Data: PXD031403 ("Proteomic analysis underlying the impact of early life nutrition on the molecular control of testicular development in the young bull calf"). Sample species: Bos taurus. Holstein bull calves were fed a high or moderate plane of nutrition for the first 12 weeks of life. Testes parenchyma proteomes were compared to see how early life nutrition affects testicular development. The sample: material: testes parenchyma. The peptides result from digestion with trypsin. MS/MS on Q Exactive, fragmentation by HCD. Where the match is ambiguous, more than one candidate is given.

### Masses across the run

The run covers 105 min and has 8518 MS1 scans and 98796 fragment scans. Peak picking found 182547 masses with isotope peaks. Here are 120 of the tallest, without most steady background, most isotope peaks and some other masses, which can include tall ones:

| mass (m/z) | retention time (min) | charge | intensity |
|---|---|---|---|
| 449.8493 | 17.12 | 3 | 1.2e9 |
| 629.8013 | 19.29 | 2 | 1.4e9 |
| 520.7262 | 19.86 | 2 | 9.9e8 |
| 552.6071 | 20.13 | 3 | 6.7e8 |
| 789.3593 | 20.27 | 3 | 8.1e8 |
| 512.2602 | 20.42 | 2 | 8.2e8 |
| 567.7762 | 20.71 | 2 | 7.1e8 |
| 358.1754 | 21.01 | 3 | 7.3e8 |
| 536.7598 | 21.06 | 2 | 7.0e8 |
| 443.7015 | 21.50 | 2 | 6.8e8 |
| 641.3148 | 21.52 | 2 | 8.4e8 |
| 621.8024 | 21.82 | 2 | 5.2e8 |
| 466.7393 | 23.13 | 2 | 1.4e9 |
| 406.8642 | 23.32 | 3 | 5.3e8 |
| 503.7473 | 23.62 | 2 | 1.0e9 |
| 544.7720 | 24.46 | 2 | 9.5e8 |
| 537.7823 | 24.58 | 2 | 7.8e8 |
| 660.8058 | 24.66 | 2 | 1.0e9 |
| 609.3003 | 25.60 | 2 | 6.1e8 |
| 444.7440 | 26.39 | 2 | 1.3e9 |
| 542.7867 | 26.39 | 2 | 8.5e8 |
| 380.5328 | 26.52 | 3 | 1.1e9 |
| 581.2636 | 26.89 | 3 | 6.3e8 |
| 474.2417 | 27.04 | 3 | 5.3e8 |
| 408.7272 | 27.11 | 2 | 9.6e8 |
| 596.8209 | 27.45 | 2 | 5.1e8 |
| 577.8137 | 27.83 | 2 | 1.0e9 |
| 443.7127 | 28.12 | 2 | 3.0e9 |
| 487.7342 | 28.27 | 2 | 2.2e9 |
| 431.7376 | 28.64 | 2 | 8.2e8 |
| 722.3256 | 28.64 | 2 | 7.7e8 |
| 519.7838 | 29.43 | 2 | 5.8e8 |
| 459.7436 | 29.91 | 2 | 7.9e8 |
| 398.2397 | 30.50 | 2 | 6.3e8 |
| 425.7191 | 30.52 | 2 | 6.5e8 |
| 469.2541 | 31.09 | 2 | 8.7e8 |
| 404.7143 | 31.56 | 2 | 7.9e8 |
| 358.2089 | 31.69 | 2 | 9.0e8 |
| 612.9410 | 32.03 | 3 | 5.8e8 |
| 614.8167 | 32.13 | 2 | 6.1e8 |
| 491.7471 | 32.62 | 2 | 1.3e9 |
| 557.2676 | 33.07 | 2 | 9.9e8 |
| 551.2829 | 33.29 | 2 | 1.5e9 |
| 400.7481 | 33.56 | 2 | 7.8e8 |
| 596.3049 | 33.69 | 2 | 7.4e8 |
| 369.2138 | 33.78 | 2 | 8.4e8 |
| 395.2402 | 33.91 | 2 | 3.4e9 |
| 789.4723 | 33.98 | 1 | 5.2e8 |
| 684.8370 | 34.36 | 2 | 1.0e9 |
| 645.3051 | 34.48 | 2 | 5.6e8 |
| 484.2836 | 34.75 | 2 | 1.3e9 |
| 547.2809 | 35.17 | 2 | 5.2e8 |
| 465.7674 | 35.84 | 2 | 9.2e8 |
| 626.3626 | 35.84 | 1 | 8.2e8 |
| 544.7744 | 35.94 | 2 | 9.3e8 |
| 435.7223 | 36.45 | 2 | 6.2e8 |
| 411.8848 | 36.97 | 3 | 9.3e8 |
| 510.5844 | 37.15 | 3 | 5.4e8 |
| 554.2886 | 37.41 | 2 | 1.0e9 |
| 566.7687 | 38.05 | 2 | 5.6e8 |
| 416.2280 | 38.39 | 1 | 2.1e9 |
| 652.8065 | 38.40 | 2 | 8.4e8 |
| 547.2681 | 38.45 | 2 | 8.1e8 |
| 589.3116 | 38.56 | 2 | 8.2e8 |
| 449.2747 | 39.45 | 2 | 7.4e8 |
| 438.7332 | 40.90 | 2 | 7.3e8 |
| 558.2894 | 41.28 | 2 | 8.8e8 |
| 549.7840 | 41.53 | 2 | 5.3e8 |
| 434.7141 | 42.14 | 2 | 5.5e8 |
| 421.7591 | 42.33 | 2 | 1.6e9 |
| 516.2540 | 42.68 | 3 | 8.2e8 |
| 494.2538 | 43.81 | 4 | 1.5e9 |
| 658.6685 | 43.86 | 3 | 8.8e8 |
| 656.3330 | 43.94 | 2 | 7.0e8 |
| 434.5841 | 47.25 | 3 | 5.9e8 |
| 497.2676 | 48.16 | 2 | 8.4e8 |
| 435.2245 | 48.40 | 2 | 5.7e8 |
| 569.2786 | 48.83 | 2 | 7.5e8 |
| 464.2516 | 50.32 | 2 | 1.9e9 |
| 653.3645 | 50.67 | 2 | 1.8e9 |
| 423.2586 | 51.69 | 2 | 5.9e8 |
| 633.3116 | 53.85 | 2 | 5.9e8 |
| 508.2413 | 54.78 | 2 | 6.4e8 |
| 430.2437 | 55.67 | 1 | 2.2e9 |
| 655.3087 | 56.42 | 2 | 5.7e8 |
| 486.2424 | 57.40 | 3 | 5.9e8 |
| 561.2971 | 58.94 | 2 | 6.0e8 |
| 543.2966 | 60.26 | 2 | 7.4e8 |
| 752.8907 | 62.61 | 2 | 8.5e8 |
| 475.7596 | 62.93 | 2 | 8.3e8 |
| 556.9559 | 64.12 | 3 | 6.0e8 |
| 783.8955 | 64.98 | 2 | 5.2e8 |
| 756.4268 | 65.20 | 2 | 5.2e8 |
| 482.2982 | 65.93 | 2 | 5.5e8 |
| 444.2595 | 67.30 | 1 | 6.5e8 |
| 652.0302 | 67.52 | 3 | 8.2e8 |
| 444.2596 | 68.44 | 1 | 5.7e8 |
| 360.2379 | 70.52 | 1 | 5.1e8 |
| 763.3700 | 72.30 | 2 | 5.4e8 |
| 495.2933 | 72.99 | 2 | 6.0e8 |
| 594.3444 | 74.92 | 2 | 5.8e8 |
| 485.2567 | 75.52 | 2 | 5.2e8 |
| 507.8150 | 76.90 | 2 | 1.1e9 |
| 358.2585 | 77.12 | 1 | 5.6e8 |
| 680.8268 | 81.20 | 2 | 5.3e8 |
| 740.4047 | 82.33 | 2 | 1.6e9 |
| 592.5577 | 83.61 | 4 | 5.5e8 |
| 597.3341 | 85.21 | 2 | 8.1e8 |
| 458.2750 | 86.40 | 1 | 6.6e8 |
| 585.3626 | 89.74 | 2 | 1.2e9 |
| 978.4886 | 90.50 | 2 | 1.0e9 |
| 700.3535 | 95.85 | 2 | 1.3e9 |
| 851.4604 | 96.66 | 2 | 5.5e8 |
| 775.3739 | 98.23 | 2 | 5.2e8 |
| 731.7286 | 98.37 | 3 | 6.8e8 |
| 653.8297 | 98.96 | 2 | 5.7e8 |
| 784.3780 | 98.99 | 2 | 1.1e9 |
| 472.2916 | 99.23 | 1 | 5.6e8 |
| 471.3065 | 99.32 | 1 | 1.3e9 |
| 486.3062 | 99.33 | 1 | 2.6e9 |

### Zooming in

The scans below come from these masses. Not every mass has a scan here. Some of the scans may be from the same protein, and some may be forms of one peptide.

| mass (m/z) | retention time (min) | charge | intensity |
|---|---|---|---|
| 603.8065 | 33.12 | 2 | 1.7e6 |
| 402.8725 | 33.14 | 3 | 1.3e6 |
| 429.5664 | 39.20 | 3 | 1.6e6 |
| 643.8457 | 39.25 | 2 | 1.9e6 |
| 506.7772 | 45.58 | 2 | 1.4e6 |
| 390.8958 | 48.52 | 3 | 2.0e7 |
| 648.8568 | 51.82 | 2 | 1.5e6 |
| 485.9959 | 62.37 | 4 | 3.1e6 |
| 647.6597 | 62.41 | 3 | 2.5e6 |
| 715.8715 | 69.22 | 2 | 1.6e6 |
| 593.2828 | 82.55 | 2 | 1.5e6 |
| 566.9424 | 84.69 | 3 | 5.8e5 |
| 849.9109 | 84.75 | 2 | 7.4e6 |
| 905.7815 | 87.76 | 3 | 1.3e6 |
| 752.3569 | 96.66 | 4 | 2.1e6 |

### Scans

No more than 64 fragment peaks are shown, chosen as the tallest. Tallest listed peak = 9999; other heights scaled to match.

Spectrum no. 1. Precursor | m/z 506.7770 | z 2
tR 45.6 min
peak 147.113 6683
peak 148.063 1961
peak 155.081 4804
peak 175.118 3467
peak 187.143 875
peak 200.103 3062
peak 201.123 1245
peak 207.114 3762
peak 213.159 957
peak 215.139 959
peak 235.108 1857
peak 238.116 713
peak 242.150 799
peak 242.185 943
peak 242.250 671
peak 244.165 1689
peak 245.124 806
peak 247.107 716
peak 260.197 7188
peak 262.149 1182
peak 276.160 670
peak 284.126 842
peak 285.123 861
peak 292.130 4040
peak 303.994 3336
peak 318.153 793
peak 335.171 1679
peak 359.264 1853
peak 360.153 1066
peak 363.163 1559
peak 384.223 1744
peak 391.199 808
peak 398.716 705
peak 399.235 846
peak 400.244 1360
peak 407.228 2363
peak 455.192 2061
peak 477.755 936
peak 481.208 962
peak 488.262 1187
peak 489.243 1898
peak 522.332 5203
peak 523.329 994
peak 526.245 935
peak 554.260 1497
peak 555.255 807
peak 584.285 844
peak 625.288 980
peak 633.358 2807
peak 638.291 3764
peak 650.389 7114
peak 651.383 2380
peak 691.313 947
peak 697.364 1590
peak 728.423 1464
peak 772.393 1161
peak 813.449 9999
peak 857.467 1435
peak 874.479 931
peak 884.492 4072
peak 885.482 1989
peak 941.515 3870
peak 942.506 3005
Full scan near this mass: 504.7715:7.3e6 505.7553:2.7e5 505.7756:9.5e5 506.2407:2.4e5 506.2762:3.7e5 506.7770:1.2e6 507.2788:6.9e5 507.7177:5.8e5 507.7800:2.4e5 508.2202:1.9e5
Candidates, best first: {"AGAYQYVIK": "very strong"}
From: Nucleoporin 210 (NUP210, F1MPW7)
Peaks accounted for: {"y1": 147.11, "y2": 260.20, "y3": 359.26, "y4": 522.33, "y5": 650.39, "y6": 813.45, "y6(2+)": 407.23, "y7": 884.49, "y8": 941.52, "b3": 200.10, "b4": 363.16, "y2-H2O": 242.19, "y5-NH3": 633.36, "y6-NH3(2+)": 398.72, "a4": 335.17, "int AY-CO": 207.11, "int VI": 213.16, "int AY": 235.11, "int YQ": 292.13, "int QYV": 391.20, "int YQY": 455.19, "int YQYV": 554.26}

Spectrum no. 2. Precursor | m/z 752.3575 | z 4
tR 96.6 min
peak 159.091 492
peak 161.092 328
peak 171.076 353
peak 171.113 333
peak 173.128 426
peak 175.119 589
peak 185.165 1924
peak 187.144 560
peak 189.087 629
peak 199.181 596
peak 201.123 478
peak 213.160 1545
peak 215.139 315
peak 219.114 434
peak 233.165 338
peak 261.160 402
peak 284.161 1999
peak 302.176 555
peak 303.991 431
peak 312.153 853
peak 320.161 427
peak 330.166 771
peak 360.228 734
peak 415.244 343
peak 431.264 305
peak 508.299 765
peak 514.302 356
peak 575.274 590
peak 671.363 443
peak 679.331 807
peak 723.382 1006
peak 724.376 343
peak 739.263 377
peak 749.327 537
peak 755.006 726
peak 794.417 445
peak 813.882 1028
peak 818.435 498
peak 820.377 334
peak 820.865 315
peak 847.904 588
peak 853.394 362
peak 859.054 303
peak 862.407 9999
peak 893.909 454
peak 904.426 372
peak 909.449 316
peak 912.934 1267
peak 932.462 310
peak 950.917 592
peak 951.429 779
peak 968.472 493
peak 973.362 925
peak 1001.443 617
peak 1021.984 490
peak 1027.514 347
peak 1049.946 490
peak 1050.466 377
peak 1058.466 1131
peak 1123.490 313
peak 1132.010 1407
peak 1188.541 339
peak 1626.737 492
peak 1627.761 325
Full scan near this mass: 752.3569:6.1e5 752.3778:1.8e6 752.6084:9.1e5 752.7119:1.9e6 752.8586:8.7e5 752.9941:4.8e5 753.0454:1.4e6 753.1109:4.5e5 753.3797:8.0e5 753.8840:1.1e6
Candidates, best first: {"STLIDTLFNTNFEDHESSHFYPHVR": "very strong"}
From: Septin-10 (SEPTIN10, Q2KJB1)
Peaks accounted for: {"y1": 175.12, "y4": 508.30, "y5": 671.36, "y6": 818.44, "y13(2+)": 820.38, "y14(2+)": 893.91, "y15(2+)": 950.92, "y16(2+)": 1001.44, "y17(2+)": 1058.47, "y18(2+)": 1132.01, "y18(3+)": 755.01, "y19(2+)": 1188.54, "b2": 189.09, "b3": 302.18, "y17-NH3(2+)": 1049.95, "y18-NH3(2+)": 1123.49, "b2-H2O": 171.08, "b3-H2O": 284.16, "a2": 161.09, "int IDT-H2O": 312.15, "int IDT": 330.17}

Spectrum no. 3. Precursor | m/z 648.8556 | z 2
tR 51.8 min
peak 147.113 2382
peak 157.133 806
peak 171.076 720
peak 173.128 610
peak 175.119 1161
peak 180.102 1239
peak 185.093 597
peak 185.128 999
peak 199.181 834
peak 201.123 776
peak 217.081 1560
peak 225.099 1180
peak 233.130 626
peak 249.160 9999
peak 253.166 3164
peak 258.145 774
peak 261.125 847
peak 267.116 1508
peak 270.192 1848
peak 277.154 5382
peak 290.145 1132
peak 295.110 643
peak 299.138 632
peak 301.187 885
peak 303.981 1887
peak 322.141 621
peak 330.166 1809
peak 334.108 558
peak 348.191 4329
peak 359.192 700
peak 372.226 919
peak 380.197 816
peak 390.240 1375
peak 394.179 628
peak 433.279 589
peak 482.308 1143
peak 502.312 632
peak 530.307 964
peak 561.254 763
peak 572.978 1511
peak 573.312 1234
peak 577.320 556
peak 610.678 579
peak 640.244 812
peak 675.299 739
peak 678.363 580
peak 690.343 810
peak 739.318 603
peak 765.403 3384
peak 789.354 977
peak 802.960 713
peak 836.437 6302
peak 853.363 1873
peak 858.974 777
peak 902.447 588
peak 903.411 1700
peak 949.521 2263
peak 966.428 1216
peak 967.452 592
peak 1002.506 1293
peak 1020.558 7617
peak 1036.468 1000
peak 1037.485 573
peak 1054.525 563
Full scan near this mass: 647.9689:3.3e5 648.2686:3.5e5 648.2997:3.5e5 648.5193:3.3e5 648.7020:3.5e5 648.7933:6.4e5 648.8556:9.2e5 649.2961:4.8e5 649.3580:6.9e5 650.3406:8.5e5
Candidates, best first: {"YIAIASTTVETK": "very strong"}
From: Rab GDP dissociation inhibitor beta (GDI2, P50397)
Peaks accounted for: {"y1": 147.11, "y5": 577.32, "y6": 678.36, "y7": 765.40, "y8": 836.44, "y9": 949.52, "y10": 1020.56, "b2": 277.15, "b3": 348.19, "y3-H2O": 359.19, "a2": 249.16, "int IA-CO": 157.13, "int TV-CO": 173.13, "int IA": 185.13, "int TV": 201.12, "int TVE": 330.17}

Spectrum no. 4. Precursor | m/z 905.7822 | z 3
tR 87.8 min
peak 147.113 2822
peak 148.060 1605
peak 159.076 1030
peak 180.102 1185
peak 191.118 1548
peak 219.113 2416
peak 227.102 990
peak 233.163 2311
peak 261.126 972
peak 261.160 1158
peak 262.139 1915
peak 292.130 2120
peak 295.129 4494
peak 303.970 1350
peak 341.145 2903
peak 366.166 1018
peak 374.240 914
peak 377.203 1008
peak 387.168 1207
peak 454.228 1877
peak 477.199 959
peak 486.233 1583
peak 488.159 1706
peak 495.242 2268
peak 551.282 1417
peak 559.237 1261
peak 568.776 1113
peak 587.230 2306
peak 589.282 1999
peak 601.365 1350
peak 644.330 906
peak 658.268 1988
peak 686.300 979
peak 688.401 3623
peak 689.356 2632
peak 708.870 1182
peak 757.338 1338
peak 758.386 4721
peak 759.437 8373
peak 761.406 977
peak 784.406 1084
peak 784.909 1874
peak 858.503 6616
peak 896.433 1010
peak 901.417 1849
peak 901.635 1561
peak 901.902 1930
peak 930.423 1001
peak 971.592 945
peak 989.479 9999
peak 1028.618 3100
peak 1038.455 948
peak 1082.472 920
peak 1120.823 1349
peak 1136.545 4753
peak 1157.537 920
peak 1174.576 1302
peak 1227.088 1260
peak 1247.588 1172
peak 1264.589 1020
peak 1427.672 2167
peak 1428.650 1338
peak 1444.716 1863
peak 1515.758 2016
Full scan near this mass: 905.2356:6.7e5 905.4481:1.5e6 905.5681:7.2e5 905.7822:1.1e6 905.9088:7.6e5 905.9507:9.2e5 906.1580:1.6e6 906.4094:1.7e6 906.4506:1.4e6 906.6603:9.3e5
Candidates, best first: {"LM(ox)SELVSNGVQIYQFPTDDETIAK via the M+1 peak": "strong"}
From: Septin-10 (SEPTIN10, Q2KJB1)
Peaks accounted for: {"y1": 147.11, "y9": 989.48, "y9(2+)": 495.24, "y10": 1136.55, "y10(2+)": 568.78, "y11": 1264.59, "y12": 1427.67, "b2": 261.13, "b4": 477.20, "b6": 689.36, "b11": 1174.58, "y9-H2O(2+)": 486.23, "y11-NH3": 1247.59, "b9-NH3": 930.42, "b11-NH3": 1157.54}

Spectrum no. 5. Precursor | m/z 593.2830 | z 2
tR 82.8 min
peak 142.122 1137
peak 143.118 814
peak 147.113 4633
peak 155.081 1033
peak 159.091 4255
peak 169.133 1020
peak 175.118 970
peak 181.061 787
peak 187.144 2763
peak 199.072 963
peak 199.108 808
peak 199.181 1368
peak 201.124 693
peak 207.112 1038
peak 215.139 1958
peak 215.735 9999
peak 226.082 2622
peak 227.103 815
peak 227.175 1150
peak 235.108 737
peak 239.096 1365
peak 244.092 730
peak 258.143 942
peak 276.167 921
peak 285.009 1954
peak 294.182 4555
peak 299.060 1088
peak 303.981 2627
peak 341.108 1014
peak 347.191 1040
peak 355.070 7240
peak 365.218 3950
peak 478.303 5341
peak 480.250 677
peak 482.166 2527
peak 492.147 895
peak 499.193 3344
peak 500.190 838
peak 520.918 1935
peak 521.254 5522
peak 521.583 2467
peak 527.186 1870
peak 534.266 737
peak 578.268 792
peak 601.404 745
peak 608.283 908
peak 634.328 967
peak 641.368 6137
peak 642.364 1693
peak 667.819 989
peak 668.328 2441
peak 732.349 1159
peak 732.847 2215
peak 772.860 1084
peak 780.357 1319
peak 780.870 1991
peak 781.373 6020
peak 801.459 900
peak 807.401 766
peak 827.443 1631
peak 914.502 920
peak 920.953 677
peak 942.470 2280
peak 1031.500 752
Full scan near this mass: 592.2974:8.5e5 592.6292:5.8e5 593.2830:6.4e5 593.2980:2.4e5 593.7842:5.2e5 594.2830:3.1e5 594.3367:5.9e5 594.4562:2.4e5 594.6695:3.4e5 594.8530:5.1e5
Candidates, best first: {"ENDWYLAFK": "very strong"}
From: DNA mismatch repair protein Msh2 (MSH2, Q3MHE4)
Peaks accounted for: {"y1": 147.11, "y2": 294.18, "y3": 365.22, "y4": 478.30, "y5": 641.37, "y6": 827.44, "y7": 942.47, "b2": 244.09, "b2-H2O": 226.08, "b3-H2O": 341.11, "b4-H2O": 527.19, "int WYLA": 534.27, "W immonium": 159.09}

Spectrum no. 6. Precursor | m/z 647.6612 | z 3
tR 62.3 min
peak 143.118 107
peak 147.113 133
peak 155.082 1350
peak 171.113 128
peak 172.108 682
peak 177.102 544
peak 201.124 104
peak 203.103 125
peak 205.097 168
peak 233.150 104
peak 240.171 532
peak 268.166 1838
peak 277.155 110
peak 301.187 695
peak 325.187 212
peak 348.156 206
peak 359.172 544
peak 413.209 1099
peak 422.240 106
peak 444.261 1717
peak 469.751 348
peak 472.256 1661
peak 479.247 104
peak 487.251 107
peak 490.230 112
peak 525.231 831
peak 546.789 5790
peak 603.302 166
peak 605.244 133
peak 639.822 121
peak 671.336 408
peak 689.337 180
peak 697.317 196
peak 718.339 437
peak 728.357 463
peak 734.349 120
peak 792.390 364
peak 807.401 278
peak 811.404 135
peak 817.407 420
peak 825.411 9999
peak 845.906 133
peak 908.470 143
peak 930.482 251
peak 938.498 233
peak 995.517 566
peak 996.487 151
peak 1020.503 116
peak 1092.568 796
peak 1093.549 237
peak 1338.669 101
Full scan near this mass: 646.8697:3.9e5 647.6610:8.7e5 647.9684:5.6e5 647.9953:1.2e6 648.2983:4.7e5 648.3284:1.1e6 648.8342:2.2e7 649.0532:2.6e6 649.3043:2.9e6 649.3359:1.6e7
Candidates, best first: {"VAASHHPPDRPPDPFSTL": "strong"}
From: Nuclear factor 1 (NFIA, A0AAA9T9F8)
Peaks accounted for: {"y2": 233.15, "y12": 1338.67, "b2": 171.11, "b6": 603.30, "b13(2+)": 689.34, "b15(2+)": 811.40, "b16-H2O(2+)": 845.91, "a2": 143.12}

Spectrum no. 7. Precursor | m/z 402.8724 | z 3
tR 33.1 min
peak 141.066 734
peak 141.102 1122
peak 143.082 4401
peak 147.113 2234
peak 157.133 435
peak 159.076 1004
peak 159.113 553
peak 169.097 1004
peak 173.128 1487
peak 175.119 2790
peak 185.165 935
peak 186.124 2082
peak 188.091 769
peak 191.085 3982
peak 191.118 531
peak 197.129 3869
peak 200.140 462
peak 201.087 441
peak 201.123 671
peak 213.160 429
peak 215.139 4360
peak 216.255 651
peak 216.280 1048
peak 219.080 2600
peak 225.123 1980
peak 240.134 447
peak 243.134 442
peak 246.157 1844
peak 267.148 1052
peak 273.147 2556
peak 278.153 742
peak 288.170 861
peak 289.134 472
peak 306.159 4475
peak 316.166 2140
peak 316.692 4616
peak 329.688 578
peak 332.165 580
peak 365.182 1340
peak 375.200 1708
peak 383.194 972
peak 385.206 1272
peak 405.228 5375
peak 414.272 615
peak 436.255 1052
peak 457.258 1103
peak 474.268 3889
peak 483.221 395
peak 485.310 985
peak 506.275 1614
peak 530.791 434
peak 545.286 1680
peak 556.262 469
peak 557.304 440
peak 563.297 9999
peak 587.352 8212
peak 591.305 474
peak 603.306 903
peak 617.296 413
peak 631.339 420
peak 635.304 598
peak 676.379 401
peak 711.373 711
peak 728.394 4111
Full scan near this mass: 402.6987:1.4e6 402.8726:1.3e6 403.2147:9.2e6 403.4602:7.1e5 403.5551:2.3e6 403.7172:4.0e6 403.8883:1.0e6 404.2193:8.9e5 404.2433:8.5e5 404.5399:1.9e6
Candidates, best first: {"KGDLSAEEVMK": "strong"}
From: Uncharacterized protein KIAA1143 homolog (Q3MHJ0)
Peaks accounted for: {"y1": 147.11, "y2": 278.15, "y5": 635.30, "b2": 186.12, "y5-H2O": 617.30, "b2-NH3": 169.10}

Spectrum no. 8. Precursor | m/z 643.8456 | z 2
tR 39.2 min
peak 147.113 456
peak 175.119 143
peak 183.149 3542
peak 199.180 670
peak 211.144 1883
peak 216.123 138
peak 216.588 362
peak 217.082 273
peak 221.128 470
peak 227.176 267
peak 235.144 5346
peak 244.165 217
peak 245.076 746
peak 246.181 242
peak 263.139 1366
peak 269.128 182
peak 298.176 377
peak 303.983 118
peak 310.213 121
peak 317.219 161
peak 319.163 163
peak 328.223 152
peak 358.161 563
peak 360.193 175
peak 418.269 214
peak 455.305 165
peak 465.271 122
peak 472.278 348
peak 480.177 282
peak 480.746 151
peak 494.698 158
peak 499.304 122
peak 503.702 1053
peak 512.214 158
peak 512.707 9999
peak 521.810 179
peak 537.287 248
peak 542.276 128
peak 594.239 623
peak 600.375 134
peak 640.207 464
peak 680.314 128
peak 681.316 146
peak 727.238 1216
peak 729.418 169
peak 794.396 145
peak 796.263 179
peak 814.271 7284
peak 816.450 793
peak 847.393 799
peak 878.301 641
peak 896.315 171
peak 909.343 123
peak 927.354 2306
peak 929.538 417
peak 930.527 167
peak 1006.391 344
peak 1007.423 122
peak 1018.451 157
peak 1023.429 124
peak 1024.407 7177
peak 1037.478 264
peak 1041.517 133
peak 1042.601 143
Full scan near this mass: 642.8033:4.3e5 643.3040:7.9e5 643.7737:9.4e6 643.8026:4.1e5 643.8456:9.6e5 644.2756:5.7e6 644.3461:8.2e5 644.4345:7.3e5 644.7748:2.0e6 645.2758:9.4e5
Candidates, best first: {"DELLSEKPEVK": "strong"}
From: Nuclear factor 1 (NFIA, A0AAA9T9F8)
Peaks accounted for: {"y1": 147.11, "y2": 246.18, "y4": 472.28, "y5": 600.38, "y6": 729.42, "y7": 816.45, "y8": 929.54, "y8(2+)": 465.27, "y9": 1042.60, "y9(2+)": 521.81, "b2": 245.08, "b3": 358.16, "b9": 1041.52, "a2": 217.08}

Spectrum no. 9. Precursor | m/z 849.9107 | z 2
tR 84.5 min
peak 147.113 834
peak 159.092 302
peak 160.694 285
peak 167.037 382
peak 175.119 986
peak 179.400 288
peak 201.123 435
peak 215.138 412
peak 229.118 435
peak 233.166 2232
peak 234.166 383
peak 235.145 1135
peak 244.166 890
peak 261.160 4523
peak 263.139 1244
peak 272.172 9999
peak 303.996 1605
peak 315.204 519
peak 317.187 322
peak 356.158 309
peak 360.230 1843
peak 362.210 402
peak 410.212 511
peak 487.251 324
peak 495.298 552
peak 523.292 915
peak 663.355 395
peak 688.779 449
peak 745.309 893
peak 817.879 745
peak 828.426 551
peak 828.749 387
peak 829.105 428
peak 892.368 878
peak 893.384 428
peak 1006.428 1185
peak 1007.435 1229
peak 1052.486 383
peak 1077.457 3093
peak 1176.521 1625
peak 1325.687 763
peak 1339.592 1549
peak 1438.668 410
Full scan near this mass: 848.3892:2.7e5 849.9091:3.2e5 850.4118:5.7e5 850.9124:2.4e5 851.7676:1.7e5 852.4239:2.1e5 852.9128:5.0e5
Candidates, best first: {"FLVYVANFDENDPR": "very strong"}
From: Rab GDP dissociation inhibitor beta (GDI2, P50397)
Peaks accounted for: {"y1": 175.12, "y2": 272.17, "y6": 745.31, "y7": 892.37, "y8": 1006.43, "y9": 1077.46, "y10": 1176.52, "y11": 1339.59, "y12": 1438.67, "b2": 261.16, "b3": 360.23, "b4": 523.29, "a2": 233.17, "a4": 495.30, "int VY-CO": 235.15, "int VY": 263.14, "int VYV": 362.21, "y8 isotope": 1007.44}

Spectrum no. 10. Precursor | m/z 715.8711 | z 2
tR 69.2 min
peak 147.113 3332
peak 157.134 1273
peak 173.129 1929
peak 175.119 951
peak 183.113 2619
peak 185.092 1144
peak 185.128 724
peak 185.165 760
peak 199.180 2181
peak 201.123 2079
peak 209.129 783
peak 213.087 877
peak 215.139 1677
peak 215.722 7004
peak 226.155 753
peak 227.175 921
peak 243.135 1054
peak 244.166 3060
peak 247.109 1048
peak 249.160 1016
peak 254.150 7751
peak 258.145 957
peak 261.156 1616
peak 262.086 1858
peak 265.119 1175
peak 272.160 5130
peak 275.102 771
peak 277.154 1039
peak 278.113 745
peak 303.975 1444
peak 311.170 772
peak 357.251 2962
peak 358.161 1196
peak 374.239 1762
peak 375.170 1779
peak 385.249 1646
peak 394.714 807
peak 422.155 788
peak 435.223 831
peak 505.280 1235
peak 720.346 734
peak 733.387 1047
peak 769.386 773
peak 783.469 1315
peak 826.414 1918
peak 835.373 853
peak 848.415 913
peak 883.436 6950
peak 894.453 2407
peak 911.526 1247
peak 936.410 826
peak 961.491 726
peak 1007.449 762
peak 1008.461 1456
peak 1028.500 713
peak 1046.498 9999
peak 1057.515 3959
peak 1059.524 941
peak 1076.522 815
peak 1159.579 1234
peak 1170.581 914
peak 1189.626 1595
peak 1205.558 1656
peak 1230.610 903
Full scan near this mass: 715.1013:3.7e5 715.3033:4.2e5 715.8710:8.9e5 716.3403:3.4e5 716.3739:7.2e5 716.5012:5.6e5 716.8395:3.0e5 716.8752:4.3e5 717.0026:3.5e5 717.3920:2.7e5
Candidates, best first: {"LSAIYGGTYMLNK": "very strong"}
From: Rab GDP dissociation inhibitor beta (GDI2, P50397) (or a close relative)
Peaks accounted for: {"y1": 147.11, "y2": 261.16, "y3": 374.24, "y4": 505.28, "y6": 769.39, "y7": 826.41, "y8": 883.44, "y9": 1046.50, "y10": 1159.58, "y11": 1230.61, "b2": 201.12, "b3": 272.16, "b4": 385.25, "b11": 1170.58, "b2-H2O": 183.11, "b3-H2O": 254.15, "a2": 173.13, "a3": 244.17, "a4": 357.25, "int AI-CO": 157.13, "int AI": 185.13, "int TY-H2O": 247.11, "int IY-CO": 249.16, "int TY": 265.12, "int IY": 277.15, "int YGG": 278.11, "int SAIY": 435.22}

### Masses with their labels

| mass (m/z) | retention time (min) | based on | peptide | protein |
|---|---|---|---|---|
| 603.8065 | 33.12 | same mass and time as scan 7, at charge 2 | KGDLSAEEVMK | Uncharacterized protein KIAA1143 homolog (Q3MHJ0) |
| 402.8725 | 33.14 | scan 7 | KGDLSAEEVMK | Uncharacterized protein KIAA1143 homolog (Q3MHJ0) |
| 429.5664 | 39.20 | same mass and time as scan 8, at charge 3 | DELLSEKPEVK | NFIA |
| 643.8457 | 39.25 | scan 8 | DELLSEKPEVK | NFIA |
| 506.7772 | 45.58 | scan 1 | AGAYQYVIK | NUP210 |
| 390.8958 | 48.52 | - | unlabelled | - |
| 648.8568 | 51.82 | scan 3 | YIAIASTTVETK | GDI2 |
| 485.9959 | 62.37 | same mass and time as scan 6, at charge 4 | VAASHHPPDRPPDPFSTL | NFIA |
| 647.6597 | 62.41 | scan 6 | VAASHHPPDRPPDPFSTL | NFIA |
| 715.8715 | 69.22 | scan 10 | LSAIYGGTYMLNK | GDI2 (or a close relative) |
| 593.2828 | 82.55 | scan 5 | ENDWYLAFK | MSH2 |
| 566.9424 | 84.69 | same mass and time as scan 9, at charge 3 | FLVYVANFDENDPR | GDI2 |
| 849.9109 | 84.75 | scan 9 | FLVYVANFDENDPR | GDI2 |
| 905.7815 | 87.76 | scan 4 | LM(ox)SELVSNGVQIYQFPTDDETIAK via the M+1 peak | SEPTIN10 |
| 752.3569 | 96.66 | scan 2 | STLIDTLFNTNFEDHESSHFYPHVR | SEPTIN10 |

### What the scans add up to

- Scans 2 and 4: 2 peptides of Septin-10 (SEPTIN10, Q2KJB1). These scans cover residues 79-103 and 224-247 of its 453 residues.
- Scans 3, 9 and 10: 3 peptides of Rab GDP dissociation inhibitor beta (GDI2, P50397). These scans cover residues 143-156, 241-253 and 349-360 of its 445 residues. 1 of the peptides could also come from a close relative.
- Scans 6 and 8: 2 peptides of Nuclear factor 1 (NFIA, A0AAA9T9F8). These scans cover residues 58-68 and 481-498 of its 498 residues.